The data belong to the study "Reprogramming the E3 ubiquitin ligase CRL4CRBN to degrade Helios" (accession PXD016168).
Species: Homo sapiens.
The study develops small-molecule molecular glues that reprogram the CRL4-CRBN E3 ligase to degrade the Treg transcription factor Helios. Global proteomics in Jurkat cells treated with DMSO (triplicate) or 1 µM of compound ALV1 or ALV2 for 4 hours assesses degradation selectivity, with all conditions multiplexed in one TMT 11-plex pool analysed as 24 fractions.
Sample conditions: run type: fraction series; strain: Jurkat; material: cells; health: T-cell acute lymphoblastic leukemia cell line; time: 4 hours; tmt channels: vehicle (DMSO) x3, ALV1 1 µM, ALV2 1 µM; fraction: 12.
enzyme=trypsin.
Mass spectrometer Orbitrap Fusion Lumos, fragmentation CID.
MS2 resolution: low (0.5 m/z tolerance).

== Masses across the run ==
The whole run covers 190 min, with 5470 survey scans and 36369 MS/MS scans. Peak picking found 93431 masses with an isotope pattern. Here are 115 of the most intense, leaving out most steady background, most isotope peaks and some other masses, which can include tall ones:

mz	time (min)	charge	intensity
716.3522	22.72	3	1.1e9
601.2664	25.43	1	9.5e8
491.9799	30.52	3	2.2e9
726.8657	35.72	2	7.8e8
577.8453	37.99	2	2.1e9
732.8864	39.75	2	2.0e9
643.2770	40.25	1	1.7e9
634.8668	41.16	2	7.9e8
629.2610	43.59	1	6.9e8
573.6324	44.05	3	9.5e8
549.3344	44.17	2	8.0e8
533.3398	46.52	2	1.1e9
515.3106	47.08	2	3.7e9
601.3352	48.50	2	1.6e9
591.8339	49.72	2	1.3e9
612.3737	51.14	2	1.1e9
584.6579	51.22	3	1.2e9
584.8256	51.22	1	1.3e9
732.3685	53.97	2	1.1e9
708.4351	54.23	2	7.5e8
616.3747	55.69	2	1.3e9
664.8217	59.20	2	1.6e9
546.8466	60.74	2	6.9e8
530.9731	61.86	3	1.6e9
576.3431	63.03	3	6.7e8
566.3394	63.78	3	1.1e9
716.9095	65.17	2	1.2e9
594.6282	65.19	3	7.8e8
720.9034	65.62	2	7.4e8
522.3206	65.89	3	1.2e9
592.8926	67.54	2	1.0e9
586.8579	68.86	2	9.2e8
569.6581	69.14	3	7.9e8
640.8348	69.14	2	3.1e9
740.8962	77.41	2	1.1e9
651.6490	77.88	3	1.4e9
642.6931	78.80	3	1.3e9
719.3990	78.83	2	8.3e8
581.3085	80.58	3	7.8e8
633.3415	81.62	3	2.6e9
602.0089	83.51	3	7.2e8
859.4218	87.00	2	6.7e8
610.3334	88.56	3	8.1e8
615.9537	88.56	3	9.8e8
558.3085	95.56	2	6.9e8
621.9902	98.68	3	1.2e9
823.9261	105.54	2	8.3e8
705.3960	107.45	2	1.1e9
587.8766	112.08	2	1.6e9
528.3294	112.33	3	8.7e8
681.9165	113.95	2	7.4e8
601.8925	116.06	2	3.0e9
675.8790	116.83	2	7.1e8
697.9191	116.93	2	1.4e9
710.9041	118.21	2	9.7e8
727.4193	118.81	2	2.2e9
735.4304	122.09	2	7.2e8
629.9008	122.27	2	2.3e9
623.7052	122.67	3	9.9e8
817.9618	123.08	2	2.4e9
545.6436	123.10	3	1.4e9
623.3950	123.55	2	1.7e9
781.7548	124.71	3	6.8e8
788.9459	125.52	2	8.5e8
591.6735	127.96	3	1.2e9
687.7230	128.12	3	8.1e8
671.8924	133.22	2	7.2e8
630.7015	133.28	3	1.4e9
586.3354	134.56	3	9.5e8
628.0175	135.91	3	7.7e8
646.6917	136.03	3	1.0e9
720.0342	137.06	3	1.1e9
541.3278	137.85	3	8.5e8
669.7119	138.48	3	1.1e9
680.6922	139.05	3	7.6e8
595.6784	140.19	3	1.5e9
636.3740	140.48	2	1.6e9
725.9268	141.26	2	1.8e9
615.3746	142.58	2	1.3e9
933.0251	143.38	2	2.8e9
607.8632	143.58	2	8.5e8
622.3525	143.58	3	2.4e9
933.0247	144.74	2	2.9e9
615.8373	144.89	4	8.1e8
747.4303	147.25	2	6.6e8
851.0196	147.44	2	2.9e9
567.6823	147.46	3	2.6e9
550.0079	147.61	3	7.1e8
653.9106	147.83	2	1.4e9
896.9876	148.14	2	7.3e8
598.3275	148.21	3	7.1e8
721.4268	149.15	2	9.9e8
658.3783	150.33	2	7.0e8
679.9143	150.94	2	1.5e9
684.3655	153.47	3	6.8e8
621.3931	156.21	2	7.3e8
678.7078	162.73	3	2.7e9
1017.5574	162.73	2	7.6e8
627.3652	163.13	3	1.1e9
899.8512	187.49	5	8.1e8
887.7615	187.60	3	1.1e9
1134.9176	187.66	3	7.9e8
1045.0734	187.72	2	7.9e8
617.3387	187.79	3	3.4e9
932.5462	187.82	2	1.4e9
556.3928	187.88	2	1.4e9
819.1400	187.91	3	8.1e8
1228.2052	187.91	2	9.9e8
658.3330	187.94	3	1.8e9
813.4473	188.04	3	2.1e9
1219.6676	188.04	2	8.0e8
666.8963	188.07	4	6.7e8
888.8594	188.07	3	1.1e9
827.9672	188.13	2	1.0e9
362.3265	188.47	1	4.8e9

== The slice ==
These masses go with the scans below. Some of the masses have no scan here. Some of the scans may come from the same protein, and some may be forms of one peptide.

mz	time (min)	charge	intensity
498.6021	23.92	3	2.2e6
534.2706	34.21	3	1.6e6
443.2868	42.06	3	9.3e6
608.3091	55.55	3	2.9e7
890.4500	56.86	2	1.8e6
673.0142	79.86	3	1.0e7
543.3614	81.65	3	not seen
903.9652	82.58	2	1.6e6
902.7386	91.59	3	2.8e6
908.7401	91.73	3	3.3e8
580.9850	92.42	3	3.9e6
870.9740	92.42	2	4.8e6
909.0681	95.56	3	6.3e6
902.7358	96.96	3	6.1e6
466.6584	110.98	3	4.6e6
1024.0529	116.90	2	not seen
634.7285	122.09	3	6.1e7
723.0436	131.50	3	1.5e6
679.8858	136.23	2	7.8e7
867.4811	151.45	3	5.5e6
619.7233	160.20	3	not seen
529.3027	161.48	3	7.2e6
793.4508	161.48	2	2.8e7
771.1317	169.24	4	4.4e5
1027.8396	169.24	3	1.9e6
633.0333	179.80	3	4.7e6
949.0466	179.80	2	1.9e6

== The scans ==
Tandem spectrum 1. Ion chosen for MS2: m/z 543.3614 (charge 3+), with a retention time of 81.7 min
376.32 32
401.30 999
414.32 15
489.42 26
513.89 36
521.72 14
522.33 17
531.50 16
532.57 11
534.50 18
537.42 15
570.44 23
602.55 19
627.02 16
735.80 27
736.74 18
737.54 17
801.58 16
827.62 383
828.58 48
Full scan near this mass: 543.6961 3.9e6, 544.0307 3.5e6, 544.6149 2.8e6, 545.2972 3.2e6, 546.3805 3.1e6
First choice: [TMT6plex]-K[TMT6plex]VDPQLLK[TMT6plex], 99%
Fragment annotation:
ion	m/z
y1	376.32
y2	489.42
y5	827.62
b3++	401.30
b5++	513.89
b6++	570.44
y5 isotope	828.58

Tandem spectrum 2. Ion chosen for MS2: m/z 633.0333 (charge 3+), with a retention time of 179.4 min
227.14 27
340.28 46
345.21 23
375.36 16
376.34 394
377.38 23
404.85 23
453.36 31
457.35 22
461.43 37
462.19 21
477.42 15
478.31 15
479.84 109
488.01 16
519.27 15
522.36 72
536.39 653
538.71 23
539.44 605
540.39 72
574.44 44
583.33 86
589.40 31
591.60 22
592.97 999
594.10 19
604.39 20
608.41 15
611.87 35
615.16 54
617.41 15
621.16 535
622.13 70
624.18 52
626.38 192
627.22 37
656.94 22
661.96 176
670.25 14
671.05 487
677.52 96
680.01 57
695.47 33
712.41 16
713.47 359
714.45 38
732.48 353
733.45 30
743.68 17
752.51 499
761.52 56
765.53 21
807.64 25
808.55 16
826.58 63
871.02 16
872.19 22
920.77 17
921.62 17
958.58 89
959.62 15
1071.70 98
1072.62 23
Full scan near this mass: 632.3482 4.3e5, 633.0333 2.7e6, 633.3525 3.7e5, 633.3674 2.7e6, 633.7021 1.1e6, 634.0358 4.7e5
First choice: [TMT6plex]-GGIFQPELLSSYK[TMT6plex], 99%
Fragment annotation:
ion	m/z
y1	376.34
y2	539.44
y3	626.38
y4	713.47
y5	826.58
y8++	583.33
b3	457.35
b4	604.39
b5	732.48
b7	958.58
b7++	479.84
b8	1071.70
b8++	536.39
b9++	592.97
b11++	680.01
b12++	761.52
y2-NH3	522.36
y4-H2O	695.47
y8-H2O++	574.44
b11-H2O++	671.05
b12-H2O++	752.51
y1 isotope	377.38
y2 isotope	540.39
y3 isotope	627.22
b5 isotope	733.45
b7 isotope	959.62
b8 isotope	1072.62

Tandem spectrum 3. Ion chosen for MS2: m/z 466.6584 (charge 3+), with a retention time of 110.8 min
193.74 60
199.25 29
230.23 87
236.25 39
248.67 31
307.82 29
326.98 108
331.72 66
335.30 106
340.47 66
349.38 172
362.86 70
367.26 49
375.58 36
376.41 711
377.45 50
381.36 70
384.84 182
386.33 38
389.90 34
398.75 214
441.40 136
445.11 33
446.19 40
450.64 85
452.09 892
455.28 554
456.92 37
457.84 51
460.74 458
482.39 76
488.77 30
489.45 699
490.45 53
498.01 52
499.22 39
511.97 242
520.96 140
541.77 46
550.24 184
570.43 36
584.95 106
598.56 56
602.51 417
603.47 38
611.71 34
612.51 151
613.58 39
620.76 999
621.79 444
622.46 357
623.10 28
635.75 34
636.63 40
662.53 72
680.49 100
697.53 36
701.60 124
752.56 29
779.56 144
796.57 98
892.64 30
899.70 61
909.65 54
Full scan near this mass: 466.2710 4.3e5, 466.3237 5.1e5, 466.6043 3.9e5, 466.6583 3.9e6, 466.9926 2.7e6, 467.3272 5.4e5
First choice: [TMT6plex]-RLPTVLLK[TMT6plex], 98%
Fragment annotation:
ion	m/z
y1	376.41
y2	489.45
y3	602.51
y4	701.60
y6	899.70
y6++	450.64
b1	386.33
b1++	193.74
b4	697.53
b4++	349.38
b5	796.57
b5++	398.75
b6	909.65
b6++	455.28
b7++	511.97
y6-H2O++	441.40
b2-NH3	482.39
b4-NH3	680.49
b5-NH3	779.56
b6-NH3	892.64
precursor-H2O+++	460.74
y1 isotope	377.45
y2 isotope	490.45
y3 isotope	603.47

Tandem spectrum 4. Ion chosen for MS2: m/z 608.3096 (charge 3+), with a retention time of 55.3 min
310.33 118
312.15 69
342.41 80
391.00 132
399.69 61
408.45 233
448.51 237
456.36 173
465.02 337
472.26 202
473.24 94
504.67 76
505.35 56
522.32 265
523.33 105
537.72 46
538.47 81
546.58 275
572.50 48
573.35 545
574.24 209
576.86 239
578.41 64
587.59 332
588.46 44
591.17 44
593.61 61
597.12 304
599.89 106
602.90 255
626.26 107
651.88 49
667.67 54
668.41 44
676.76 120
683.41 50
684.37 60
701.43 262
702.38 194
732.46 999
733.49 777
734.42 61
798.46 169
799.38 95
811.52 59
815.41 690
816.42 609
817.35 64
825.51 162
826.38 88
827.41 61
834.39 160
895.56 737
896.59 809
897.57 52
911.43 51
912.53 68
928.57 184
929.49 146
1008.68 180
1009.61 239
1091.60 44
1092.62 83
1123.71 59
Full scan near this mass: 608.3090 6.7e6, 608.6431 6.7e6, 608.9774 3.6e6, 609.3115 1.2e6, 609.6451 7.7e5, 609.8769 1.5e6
First choice: [TMT6plex]-EYPLYINQTC[Carbamidomethyl]HR, 99%
Fragment annotation:
ion	m/z
y2	312.15
y3	472.26
y4	573.35
y5	701.43
y6	815.41
y6++	408.45
y7	928.57
y7++	465.02
y8	1091.60
y8++	546.58
y9++	602.90
b2	522.32
b4	732.46
b5	895.56
b5++	448.51
b6	1008.68
b8++	626.26
b9++	676.76
y5-H2O	683.41
y5-NH3	684.37
y7+++ or b3++	310.33
b2 isotope	523.33
y4 isotope	574.24

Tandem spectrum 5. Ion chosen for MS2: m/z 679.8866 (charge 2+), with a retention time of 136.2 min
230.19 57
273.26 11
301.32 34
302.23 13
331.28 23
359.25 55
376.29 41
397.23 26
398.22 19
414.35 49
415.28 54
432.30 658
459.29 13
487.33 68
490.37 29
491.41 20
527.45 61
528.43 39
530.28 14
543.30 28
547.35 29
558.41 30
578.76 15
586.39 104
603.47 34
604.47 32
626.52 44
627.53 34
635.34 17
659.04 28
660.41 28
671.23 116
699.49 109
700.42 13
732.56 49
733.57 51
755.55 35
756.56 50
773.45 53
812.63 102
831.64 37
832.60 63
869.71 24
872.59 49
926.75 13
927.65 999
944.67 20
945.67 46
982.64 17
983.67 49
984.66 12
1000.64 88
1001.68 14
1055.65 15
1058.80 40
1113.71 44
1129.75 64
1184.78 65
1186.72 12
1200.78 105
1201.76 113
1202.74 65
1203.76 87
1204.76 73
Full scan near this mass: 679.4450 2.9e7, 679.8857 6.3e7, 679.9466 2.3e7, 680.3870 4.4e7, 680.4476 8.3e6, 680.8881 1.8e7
First choice: [TMT6plex]-EQVLLDWAR, 99%
Fragment annotation:
ion	m/z
y3	432.30
y4	547.35
y5	660.41
y6	773.45
y7	872.59
y8	1000.64
b1	359.25
b2	487.33
b3	586.39
b4	699.49
b5	812.63
b6	927.65
b7	1113.71
b8	1184.78
y3-H2O	414.35
y3-NH3	415.28
y6-H2O	755.55
y6-NH3	756.56
y8-H2O	982.64
y8-NH3	983.67
a1	331.28
a2	459.29
a3	558.41
precursor-H2O++	671.23
b4 isotope	700.42
y8-NH3 isotope	984.66
y8 isotope	1001.68

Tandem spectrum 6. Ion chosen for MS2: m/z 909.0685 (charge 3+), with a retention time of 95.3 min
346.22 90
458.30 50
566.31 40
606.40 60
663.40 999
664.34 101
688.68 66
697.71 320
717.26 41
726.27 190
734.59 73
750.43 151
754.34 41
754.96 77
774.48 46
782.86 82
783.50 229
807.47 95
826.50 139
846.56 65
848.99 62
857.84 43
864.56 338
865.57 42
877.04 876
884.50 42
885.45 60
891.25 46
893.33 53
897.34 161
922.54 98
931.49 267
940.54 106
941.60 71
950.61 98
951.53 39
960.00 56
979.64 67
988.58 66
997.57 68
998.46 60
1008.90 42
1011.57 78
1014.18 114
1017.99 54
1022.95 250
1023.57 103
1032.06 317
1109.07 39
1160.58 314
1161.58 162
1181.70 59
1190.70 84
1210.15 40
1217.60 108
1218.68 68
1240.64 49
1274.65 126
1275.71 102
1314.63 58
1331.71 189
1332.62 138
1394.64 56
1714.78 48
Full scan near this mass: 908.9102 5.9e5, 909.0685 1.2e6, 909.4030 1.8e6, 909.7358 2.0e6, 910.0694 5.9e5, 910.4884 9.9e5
First choice: [TMT6plex]-GFGDGYNGYGGGPGGGN[Deamidated]FGGSPGYGGGR, 90%
Fragment annotation:
ion	m/z
y4	346.22
y6	566.31
y8	750.43
y9	807.47
y10	864.56
y11	1011.57
y14	1240.64
y16	1394.64
y16++	697.71
y17++	726.27
y18++	754.96
y19++	783.50
y21++	893.33
y22++	950.61
b4	606.40
b6	826.50
b7	940.54
b8	997.57
b9	1160.58
b10	1217.60
b11	1274.65
b12	1331.71
b17	1714.78
b18++	931.49
b19++	960.00
b20++	988.58
b24++	1190.70
y19-H2O++	774.48
y21-H2O++	884.50
b12-NH3	1314.63
b14-H2O++	734.59
b17-H2O++	848.99
b24-H2O++	1181.70
b25-H2O++	1210.15
y7 or b5	663.40
b7-H2O or b18-H2O++	922.54
b21-H2O++ or y23-H2O++	1022.95
y23++ or b21++	1032.06
y10 isotope	865.57
b9 isotope	1161.58
b10 isotope	1218.68
b11 isotope	1275.71
b12 isotope	1332.62

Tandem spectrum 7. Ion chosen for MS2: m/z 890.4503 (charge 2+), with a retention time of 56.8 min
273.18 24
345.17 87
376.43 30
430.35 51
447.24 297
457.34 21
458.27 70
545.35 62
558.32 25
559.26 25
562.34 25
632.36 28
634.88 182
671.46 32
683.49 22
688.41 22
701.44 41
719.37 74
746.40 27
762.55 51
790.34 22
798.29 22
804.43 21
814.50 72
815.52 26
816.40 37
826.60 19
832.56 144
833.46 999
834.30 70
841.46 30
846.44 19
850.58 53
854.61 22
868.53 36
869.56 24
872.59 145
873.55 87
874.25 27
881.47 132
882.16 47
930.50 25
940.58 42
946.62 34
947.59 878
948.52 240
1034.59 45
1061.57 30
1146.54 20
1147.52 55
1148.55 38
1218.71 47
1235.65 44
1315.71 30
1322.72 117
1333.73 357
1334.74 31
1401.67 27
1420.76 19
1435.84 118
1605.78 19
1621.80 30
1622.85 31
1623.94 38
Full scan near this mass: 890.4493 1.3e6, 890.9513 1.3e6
First choice: no peptide assigned

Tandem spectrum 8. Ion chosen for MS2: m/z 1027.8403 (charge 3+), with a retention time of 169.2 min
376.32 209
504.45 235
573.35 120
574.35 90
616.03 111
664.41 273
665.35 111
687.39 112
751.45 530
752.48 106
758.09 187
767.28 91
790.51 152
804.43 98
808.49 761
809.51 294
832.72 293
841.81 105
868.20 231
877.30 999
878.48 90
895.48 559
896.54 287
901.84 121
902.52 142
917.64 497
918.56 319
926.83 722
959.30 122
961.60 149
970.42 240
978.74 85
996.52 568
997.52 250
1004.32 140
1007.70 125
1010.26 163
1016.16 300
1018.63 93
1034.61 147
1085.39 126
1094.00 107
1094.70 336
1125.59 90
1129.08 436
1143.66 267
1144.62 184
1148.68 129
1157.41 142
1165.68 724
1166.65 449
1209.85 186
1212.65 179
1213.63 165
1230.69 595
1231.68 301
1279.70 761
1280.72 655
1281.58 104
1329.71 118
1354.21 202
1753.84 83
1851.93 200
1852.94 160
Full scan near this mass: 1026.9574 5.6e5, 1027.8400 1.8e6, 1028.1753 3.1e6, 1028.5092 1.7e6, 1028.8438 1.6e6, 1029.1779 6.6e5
First choice: [TMT6plex]-QNSGSTLTFNPSSMAVSFTSGSC[Carbamidomethyl]QK[TMT6plex], 99%
Fragment annotation:
ion	m/z
y1	376.32
y2	504.45
y3	664.41
y4	751.45
y5	808.49
y6	895.48
y7	996.52
y8	1143.66
y9	1230.69
y9++	616.03
y10	1329.71
y15++	901.84
y16++	959.30
b6	804.43
b8	1018.63
b9	1165.68
b10	1279.70
b14++	841.81
b15++	877.30
b16	1851.93
b16++	926.83
b17++	970.42
b19++	1094.00
b22++	1209.85
y5-H2O	790.51
y8-H2O	1125.59
y9-H2O	1212.65
b9-NH3	1148.68
b14-H2O++	832.72
b15-H2O++	868.20
b18-H2O++	1034.61
b21-H2O++	1157.41
b7 or b16-H2O++	917.64
y3 isotope	665.35
y4 isotope	752.48
y5 isotope	809.51
y6 isotope	896.54
y7 isotope	997.52
y8 isotope	1144.62
b9 isotope	1166.65
y9 isotope	1231.68
b10 isotope	1280.72
b16 isotope	1852.94

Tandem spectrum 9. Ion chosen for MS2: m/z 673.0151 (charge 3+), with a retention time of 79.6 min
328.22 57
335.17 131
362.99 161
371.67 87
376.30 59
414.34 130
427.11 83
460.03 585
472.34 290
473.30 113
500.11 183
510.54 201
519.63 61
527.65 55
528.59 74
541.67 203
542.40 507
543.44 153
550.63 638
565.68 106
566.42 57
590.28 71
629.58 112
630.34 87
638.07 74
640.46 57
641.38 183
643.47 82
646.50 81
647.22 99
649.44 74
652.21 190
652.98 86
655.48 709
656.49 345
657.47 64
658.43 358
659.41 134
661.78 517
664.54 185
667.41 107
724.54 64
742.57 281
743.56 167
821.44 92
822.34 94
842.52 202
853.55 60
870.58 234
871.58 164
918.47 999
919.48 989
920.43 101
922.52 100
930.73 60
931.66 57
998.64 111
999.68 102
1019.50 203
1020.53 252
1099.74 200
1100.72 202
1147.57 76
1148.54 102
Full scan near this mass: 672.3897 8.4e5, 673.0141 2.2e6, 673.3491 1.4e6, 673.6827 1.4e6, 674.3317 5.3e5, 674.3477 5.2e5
First choice: [TMT6plex]-AIQISQQTPYWHC[Carbamidomethyl]R, 99%
Fragment annotation:
ion	m/z
y2	335.17
y3	472.34
y4	658.43
y5	821.44
y6	918.47
y6++	460.03
y7	1019.50
y7++	510.54
y8	1147.57
b2	414.34
b3	542.40
b4	655.48
b5	742.57
b6	870.58
b7	998.64
b7++	500.11
b8	1099.74
b8++	550.63
b5-H2O	724.54
b6-NH3	853.55
precursor-H2O+++	667.41
y3 isotope	473.30
b3 isotope	543.44
b4 isotope	656.49
y4 isotope	659.41
b5 isotope	743.56
b6 isotope	871.58

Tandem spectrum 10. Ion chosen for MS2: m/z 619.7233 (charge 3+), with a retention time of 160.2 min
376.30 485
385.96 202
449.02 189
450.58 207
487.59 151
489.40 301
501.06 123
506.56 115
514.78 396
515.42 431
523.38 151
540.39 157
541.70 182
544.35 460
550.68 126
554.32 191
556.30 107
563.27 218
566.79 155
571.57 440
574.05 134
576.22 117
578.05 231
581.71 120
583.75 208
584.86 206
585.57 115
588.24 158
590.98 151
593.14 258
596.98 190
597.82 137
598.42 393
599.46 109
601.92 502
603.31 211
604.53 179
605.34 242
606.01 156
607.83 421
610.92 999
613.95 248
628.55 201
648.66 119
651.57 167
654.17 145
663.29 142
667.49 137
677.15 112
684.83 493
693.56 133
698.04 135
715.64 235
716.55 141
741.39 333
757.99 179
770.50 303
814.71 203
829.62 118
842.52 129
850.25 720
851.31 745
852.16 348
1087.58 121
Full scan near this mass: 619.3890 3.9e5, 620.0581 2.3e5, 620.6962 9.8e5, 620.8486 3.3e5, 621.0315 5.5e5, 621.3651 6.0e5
First choice: none found

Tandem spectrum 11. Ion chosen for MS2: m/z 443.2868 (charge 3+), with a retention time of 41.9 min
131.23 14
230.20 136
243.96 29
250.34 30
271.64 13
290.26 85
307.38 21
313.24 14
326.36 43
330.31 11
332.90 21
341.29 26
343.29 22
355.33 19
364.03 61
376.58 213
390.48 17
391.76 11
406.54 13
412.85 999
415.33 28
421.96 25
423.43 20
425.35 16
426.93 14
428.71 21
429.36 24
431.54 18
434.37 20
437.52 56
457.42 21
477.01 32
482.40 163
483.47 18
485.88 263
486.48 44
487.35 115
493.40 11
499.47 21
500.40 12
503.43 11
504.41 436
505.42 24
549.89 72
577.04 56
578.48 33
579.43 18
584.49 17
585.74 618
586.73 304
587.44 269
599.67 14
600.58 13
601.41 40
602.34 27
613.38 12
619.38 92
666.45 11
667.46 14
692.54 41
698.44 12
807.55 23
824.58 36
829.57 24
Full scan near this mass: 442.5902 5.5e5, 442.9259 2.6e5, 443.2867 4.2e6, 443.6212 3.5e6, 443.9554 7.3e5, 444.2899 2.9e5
First choice: [TMT6plex]-LRPLDQK[TMT6plex], 99%
Fragment annotation:
ion	m/z
y1	376.58
y2	504.41
y3	619.38
y5	829.57
y5++	415.33
b1	343.29
b2	499.47
b2++	250.34
b5	824.58
b5++	412.85
b6++	477.01
y2-H2O	486.48
y2-NH3	487.35
y3-H2O	601.41
b2-NH3	482.40
b3-H2O	578.48
b2-NH3 isotope	483.47
y2 isotope	505.42

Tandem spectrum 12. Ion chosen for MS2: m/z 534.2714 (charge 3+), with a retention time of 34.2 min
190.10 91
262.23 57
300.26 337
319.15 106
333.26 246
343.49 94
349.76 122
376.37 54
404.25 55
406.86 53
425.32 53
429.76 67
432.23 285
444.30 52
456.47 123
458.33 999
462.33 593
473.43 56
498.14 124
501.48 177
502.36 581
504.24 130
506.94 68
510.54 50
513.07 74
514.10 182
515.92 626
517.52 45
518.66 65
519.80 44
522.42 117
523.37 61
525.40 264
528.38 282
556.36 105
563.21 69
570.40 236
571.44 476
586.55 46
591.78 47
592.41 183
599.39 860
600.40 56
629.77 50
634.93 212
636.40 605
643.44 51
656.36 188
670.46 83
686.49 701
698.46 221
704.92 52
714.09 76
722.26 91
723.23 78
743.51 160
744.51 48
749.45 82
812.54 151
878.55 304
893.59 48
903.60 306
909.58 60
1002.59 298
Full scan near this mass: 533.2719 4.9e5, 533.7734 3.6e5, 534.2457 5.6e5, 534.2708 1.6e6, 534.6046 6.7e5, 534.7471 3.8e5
First choice: [TMT6plex]-LLDDGC[Carbamidomethyl]VHEASR, 99%
Fragment annotation:
ion	m/z
y2	262.23
y3	333.26
y4	462.33
y5	599.39
y5++	300.26
y6	698.46
y6++	349.76
y7++	429.76
y8++	458.33
y9++	515.92
y11++	629.77
b1	343.49
b2	456.47
b3	571.44
b4	686.49
b5	743.51
b6	903.60
b7	1002.59
b8++	570.40
b9++	634.93
b10++	670.46
b11++	714.09
y4-H2O	444.30
y9-H2O++	506.94
b11-H2O++	704.92
precursor-H2O+++	528.38
y5 isotope	600.40
b5 isotope	744.51

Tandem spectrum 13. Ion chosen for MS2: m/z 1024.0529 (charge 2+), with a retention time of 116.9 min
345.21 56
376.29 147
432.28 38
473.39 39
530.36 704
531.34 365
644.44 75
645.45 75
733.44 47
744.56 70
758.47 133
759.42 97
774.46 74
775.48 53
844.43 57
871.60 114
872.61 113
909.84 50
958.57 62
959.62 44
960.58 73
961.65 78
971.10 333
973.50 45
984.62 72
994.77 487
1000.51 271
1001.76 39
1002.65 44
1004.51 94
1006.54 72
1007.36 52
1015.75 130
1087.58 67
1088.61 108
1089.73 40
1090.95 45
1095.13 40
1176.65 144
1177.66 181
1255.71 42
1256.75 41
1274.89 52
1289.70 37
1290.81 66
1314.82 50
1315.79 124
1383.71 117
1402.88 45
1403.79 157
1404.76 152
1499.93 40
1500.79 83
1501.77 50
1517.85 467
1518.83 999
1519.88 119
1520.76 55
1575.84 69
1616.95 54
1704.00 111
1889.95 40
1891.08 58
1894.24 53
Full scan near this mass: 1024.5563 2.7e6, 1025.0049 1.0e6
First choice: [TMT6plex]-DSVINLSESVEDGPK[TMT6plex], 99%
Fragment annotation:
ion	m/z
y1	376.29
y2	473.39
y3	530.36
y4	645.45
y5	774.46
y7	960.58
y9	1176.65
y10	1289.70
y11	1403.79
b1	345.21
b2	432.28
b4	644.44
b5	758.47
b6	871.60
b7	958.57
b8	1087.58
b11	1402.88
b12	1517.85
b10-H2O	1255.71
b12-NH3	1500.79
b7 isotope	959.62
y11 isotope	1404.76
b12-NH3 isotope	1501.77

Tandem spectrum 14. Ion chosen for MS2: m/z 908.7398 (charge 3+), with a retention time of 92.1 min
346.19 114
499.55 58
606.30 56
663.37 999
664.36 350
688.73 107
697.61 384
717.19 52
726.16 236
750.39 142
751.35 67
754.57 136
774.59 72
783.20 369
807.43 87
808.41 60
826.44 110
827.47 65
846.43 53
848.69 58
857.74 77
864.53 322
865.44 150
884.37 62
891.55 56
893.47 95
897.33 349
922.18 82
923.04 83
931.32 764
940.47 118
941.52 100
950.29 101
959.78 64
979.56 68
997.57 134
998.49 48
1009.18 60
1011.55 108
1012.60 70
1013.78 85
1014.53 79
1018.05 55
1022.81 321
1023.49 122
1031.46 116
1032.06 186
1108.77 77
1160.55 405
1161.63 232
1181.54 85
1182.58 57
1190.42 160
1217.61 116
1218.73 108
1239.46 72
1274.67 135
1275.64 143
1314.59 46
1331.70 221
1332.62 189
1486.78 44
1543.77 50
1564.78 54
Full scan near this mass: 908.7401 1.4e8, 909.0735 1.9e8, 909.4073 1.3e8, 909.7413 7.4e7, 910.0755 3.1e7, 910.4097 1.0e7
Compared with scan 6, the neutral mass is about 0.99 Da lighter. Recurring here: that scan's y4, y8, y9, y11, y16++, y17++, y18++ and y19++.
First choice: [TMT6plex]-GFGDGYNGYGGGPGGGNFGGSPGYGGGR, 99%
Fragment annotation:
ion	m/z
y4	346.19
y8	750.39
y9	807.43
y11	1011.55
y14	1239.46
y16++	697.61
y17++	726.16
y18++	754.57
y19	1564.78
y19++	783.20
b4	606.30
b6	826.44
b7	940.47
b8	997.57
b9	1160.55
b10	1217.61
b11	1274.67
b12	1331.70
b18++	931.32
b24++	1190.42
b27++	1275.64
y10-H2O	846.43
b12-NH3	1314.59
b18-H2O++	922.18
y7 or b5	663.37
y10 or y20++	864.53
b21-H2O++ or y23-H2O++	1022.81
y23++ or b21++	1031.46
y8 isotope	751.35
b6 isotope	827.47
b8 isotope	998.49
y11 isotope	1012.60
b9 isotope	1161.63
b12 isotope	1332.62

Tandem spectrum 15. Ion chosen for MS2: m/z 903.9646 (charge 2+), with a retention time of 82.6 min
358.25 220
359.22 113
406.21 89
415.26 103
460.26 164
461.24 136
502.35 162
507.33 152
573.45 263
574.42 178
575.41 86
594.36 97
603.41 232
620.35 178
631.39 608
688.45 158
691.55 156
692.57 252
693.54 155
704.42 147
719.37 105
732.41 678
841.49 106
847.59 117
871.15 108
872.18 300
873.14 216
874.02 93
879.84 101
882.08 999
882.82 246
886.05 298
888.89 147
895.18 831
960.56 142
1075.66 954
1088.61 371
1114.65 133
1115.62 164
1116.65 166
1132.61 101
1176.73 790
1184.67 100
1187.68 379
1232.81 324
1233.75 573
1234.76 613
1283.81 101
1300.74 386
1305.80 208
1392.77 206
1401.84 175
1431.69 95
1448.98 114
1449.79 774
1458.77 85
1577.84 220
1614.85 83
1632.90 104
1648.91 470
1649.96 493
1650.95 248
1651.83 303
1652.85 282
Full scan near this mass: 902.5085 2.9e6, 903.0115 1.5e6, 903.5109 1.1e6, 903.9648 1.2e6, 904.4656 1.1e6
First choice: [TMT6plex]-QGSETPMQVLTGSSR, 99%
Fragment annotation:
ion	m/z
y4	406.21
y5	507.33
y6	620.35
y7	719.37
y8	847.59
y10	1075.66
y11	1176.73
y12	1305.80
y13	1392.77
y14	1449.79
b1	358.25
b2	415.26
b3	502.35
b4	631.39
b5	732.41
b7	960.56
b8	1088.61
b9	1187.68
b10	1300.74
b11	1401.84
b12	1458.77
b14	1632.90
b10-NH3	1283.81
b14-H2O	1614.85
a5	704.42
a4 or y6-NH3	603.41
precursor-H2O++	895.18

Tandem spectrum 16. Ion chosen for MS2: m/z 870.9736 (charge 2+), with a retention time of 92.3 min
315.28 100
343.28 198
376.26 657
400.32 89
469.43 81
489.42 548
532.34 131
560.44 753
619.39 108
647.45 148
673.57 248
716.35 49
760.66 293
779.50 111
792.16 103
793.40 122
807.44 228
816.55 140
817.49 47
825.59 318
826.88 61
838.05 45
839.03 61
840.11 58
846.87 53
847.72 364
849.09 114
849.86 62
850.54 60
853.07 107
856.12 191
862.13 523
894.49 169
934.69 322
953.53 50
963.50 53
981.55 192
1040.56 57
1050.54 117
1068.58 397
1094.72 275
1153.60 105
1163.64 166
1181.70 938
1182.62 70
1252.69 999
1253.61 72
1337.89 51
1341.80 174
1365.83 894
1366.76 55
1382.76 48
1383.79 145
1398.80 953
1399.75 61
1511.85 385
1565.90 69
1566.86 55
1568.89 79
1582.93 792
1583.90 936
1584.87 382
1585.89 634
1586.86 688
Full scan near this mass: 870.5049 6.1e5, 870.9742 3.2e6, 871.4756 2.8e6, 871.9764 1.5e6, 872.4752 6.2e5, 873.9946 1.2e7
First choice: [TMT6plex]-LGC[Carbamidomethyl]SC[Carbamidomethyl]SSSLALK[TMT6plex], 99%
Fragment annotation:
ion	m/z
y1	376.26
y2	489.42
y4	673.57
y5	760.66
y6	847.72
y7	934.69
y8	1094.72
y9	1181.70
y10	1341.80
y11	1398.80
b1	343.28
b2	400.32
b4	647.45
b5	807.44
b6	894.49
b7	981.55
b8	1068.58
b10	1252.69
b11	1365.83
b7-H2O	963.50
b8-H2O	1050.54
b9-H2O	1163.64
a1	315.28
a3	532.34
a4	619.39
a5	779.50
a7	953.53
a8	1040.56
a11	1337.89
b3 or y3	560.44
precursor-H2O++	862.13
y9 isotope	1182.62
b10 isotope	1253.61
b11 isotope	1366.76
y11 isotope	1399.75

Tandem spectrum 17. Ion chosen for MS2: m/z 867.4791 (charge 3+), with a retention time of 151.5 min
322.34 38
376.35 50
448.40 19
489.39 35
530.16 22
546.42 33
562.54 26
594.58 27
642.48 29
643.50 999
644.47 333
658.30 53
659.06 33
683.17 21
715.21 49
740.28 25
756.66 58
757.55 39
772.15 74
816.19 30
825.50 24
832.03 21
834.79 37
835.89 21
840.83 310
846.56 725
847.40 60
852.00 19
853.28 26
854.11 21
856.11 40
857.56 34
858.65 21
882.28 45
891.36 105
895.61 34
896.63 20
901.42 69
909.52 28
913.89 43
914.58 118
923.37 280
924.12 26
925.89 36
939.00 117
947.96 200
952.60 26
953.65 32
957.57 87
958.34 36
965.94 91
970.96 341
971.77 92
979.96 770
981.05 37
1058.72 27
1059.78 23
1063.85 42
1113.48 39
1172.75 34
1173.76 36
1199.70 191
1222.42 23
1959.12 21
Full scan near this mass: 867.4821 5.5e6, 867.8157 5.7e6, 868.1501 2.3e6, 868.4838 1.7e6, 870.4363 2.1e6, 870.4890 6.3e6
First choice: [TMT6plex]-M[Oxidation]RPWLEEQINSNTIPGLK[TMT6plex], 99%
Fragment annotation:
ion	m/z
y1	376.35
y2	489.39
y3	546.42
y4	643.50
y4++	322.34
y5	756.66
y6	857.56
y9	1172.75
b7++	594.58
b9++	715.21
b13++	923.37
b14++	979.96
y7-H2O	953.65
b14-H2O++ or b14-NH3++	970.96
y4 isotope	644.47
y6 isotope	858.65

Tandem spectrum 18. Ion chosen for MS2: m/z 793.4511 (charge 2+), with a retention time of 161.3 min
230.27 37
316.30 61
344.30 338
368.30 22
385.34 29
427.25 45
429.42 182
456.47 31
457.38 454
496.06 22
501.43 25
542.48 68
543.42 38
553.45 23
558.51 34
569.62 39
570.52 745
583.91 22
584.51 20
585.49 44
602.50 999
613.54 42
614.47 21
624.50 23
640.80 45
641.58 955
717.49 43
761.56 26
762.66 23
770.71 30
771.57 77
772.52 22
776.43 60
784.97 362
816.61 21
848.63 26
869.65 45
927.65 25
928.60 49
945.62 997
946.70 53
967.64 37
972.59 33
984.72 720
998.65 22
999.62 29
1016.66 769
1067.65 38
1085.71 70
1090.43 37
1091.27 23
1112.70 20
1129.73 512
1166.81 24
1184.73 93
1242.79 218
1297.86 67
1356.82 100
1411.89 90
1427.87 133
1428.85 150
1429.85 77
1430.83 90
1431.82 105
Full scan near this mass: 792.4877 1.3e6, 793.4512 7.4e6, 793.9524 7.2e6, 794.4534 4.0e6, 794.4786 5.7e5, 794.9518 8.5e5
First choice: [TMT6plex]-NLLAPMDTVLNR, 99%
Fragment annotation:
ion	m/z
y4	501.43
y5	602.50
y6	717.49
y7	848.63
y8	945.62
y9	1016.66
y10	1129.73
y11	1242.79
b1	344.30
b2	457.38
b3	570.52
b4	641.58
b6	869.65
b7	984.72
b8	1085.71
b9	1184.73
b10	1297.86
b11	1411.89
y3-NH3	385.34
y5-H2O	584.51
y5-NH3	585.49
y8-H2O	927.65
y8-NH3	928.60
y9-H2O	998.65
y9-NH3	999.62
y10-NH3	1112.70
b3-NH3	553.45
b4-NH3	624.50
b7-NH3	967.64
b8-H2O	1067.65
b9-H2O	1166.81
a1	316.30
a2	429.42
a3	542.48
a4	613.54
y8 isotope	946.70

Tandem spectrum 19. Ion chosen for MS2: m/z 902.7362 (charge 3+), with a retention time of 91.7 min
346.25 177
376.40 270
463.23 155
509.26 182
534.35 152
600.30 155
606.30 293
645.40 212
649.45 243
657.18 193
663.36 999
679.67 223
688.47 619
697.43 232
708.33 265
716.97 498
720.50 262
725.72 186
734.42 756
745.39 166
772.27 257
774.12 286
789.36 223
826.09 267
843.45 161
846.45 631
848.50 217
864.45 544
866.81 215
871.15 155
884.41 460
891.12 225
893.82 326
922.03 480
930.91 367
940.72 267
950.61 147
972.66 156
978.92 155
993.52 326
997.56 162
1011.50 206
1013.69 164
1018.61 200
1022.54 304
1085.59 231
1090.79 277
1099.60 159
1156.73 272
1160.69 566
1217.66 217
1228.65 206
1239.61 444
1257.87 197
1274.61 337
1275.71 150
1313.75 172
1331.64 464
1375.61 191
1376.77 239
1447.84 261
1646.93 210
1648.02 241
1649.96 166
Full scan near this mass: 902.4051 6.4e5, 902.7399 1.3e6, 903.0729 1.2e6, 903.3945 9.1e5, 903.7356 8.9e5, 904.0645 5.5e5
First choice: no peptide assigned

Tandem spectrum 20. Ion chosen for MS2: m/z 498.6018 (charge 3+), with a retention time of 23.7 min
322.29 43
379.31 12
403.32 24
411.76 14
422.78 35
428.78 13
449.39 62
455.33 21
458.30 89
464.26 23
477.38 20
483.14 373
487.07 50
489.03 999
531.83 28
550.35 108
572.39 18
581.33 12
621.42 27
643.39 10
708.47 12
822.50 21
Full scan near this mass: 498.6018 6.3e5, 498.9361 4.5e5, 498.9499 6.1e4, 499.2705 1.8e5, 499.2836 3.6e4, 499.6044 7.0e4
First choice: no reliable match

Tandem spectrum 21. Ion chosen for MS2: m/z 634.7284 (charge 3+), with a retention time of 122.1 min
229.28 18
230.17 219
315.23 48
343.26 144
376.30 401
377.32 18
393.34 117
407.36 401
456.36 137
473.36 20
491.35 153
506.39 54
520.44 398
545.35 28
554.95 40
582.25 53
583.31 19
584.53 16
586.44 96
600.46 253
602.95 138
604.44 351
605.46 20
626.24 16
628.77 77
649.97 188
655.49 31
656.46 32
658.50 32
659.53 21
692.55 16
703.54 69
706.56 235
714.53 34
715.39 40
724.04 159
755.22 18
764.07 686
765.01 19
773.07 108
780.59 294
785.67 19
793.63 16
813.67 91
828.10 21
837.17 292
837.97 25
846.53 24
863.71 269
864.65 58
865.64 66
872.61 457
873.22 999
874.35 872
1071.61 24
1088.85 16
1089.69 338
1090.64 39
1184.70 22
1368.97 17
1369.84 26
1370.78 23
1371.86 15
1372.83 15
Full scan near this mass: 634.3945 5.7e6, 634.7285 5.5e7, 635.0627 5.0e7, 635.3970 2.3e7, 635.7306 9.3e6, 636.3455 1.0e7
First choice: [TMT6plex]-LLK[TMT6plex]PEC[Carbamidomethyl]VLDK[TMT6plex], 99%
Fragment annotation:
ion	m/z
y1	376.30
y2	491.35
y3	604.44
y4	703.54
y5	863.71
y7	1089.69
y7++	545.35
y8++	724.04
y9++	780.59
b1	343.26
b2	456.36
b3	813.67
b3++	407.36
b5++	520.44
b6++	600.46
b7++	649.97
b8++	706.56
b9++	764.07
y3-H2O	586.44
y5-NH3	846.53
y7-H2O	1071.61
a1	315.23
precursor-H2O+++	628.77
y1 isotope	377.32
y3 isotope	605.46
y5 isotope	864.65
y7 isotope	1090.64

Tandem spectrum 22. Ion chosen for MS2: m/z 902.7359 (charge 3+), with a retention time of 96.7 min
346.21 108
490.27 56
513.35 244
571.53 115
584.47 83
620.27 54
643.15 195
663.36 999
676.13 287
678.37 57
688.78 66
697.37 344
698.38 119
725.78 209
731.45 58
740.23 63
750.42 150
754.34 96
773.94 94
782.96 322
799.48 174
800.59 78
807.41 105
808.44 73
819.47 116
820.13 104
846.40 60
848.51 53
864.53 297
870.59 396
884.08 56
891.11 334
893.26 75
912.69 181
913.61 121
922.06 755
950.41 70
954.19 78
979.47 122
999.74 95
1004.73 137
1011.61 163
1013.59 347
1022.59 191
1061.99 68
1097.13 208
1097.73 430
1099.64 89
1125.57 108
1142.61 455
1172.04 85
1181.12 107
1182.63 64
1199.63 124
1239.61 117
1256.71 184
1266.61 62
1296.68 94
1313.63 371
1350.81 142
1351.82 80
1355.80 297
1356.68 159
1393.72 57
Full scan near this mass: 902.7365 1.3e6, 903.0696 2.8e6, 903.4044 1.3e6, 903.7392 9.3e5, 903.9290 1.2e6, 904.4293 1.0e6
Compared with scan 14, this peptide measures about 18.01 Da lighter. The peaks in common include scan 14's y4, y8, y9, y11, y14, y16++ and y19++. Shifted by that mass: that scan's b8 to 979.47, b9 to 1142.61, b10 to 1199.63, b11 to 1256.71, b12 to 1313.63.
First choice: [TMT6plex]-GFGD[Dehydrated]GYNGYGGGPGGGNFGGSPGYGGGR, 80%
Fragment annotation:
ion	m/z
y4	346.21
y7	663.36
y8	750.42
y9	807.41
y11	1011.61
y12	1125.57
y13	1182.63
y14	1239.61
y14++	620.27
y15	1296.68
y16	1393.72
y16++	697.37
y19++	782.96
y21++	893.26
b8	979.47
b8++	490.27
b9	1142.61
b10	1199.63
b11	1256.71
b12	1313.63
b17++	848.51
b18++	922.06
b24++	1181.12
b27++	1266.61
y10-H2O	846.40
y19-H2O++	773.94
y21-H2O++	884.08
b21-H2O++	1013.59
b22-H2O++	1061.99
b24-H2O++	1172.04
y17++ or b14-H2O++	725.78
y10 or y20++	864.53
b21++ or y23-H2O++	1022.59
b23++ or y25-H2O++	1099.64

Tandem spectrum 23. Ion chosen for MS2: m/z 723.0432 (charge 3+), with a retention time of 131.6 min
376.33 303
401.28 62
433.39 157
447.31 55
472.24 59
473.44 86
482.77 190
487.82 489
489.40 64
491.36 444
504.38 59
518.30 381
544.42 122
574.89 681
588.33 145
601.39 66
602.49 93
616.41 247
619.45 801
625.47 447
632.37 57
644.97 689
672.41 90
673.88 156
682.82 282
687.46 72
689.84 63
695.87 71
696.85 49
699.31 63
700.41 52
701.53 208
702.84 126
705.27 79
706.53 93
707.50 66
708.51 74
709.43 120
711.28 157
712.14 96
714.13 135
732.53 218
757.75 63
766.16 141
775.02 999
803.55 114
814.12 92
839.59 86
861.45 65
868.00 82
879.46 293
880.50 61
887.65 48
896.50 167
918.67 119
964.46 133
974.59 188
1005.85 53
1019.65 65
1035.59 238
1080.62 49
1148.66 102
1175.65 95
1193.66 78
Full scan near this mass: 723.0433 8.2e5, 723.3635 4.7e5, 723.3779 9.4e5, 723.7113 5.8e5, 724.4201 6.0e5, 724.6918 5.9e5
First choice: [TMT6plex]-QQEMM[Oxidation]AALTDAIQDK[TMT6plex], 65%; or [TMT6plex]-QQEM[Oxidation]MAALTDAIQDK[TMT6plex], 35%
The peaks do not settle the modification site.
Fragment annotation under the best match:
ion	m/z
y1	376.33
y2	491.36
y3	619.45
y4	732.53
y5	803.55
y6	918.67
y7	1019.65
b6	964.46
b7	1035.59
b7++	518.30
b8	1148.66
b8++	574.89
b9++	625.47
b10++	682.82
b12++	775.02
y2-H2O	473.44
y3-H2O	601.39
b9-H2O++	616.41
b10-H2O++	673.88
b11-H2O++	709.43
b12-H2O++	766.16
b14-H2O++	887.65
y9++ or y3-NH3	602.49
b14++ or y14-H2O++	896.50

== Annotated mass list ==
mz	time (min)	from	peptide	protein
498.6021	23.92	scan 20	unknown	-
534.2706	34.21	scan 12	[TMT6plex]-LLDDGC[Carbamidomethyl]VHEASR	SPG11
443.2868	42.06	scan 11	[TMT6plex]-LRPLDQK[TMT6plex]	NGDN
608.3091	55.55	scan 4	[TMT6plex]-EYPLYINQTC[Carbamidomethyl]HR	NMI
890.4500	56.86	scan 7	unknown	-
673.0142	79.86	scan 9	[TMT6plex]-AIQISQQTPYWHC[Carbamidomethyl]R	MAU2
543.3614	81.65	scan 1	[TMT6plex]-K[TMT6plex]VDPQLLK[TMT6plex]	SPG11
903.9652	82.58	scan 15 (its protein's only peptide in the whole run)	[TMT6plex]-QGSETPMQVLTGSSR	CEP85L (rests on one peptide)
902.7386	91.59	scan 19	unknown	-
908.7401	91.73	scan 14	[TMT6plex]-GFGDGYNGYGGGPGGGNFGGSPGYGGGR	HNRNPA2B1
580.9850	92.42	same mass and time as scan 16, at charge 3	[TMT6plex]-LGC[Carbamidomethyl]SC[Carbamidomethyl]SSSLALK[TMT6plex]	URB2
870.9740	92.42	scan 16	[TMT6plex]-LGC[Carbamidomethyl]SC[Carbamidomethyl]SSSLALK[TMT6plex]	URB2
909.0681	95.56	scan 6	[TMT6plex]-GFGDGYNGYGGGPGGGN[Deamidated]FGGSPGYGGGR	HNRNPA2B1
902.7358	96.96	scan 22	[TMT6plex]-GFGD[Dehydrated]GYNGYGGGPGGGNFGGSPGYGGGR (uncertain)	HNRNPA2B1, if the peptide is right
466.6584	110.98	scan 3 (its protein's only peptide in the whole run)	[TMT6plex]-RLPTVLLK[TMT6plex]	IMP3 (rests on one peptide)
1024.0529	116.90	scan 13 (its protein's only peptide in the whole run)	[TMT6plex]-DSVINLSESVEDGPK[TMT6plex]	MAN2A1 (rests on one peptide)
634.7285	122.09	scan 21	[TMT6plex]-LLK[TMT6plex]PEC[Carbamidomethyl]VLDK[TMT6plex]	GCN1
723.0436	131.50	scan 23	[TMT6plex]-QQEMM[Oxidation]AALTDAIQDK[TMT6plex] (site uncertain)	GCN1
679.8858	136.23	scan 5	[TMT6plex]-EQVLLDWAR	URB2
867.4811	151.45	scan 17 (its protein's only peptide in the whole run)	[TMT6plex]-M[Oxidation]RPWLEEQINSNTIPGLK[TMT6plex]	IRF2 (rests on one peptide)
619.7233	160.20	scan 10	unknown	-
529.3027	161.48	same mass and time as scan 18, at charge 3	[TMT6plex]-NLLAPMDTVLNR	URB2
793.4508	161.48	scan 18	[TMT6plex]-NLLAPMDTVLNR	URB2
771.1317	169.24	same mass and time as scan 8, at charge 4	[TMT6plex]-QNSGSTLTFNPSSMAVSFTSGSC[Carbamidomethyl]QK[TMT6plex]	DNMBP
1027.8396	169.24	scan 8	[TMT6plex]-QNSGSTLTFNPSSMAVSFTSGSC[Carbamidomethyl]QK[TMT6plex]	DNMBP
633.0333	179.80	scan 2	[TMT6plex]-GGIFQPELLSSYK[TMT6plex]	URB2
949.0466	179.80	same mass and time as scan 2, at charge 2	[TMT6plex]-GGIFQPELLSSYK[TMT6plex]	URB2

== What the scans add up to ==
- Scans 1 and 12: 2 peptides of Spatacsin (SPG11, Q96JI7). These scans cover residues 1110-1117 and 1885-1896 of its 2443 residues.
- Scans 2, 5, 16 and 18: 4 peptides of Unhealthy ribosome biogenesis protein 2 homolog (URB2, Q14146). These scans cover residues 41-49, 243-255, 273-284 and 929-940 of its 1524 residues.
- Scans 21 and 23: 2 peptides of Stalled ribosome sensor GCN1 (GCN1, Q92616). These scans cover residues 927-936 and 1415-1429 of its 2671 residues.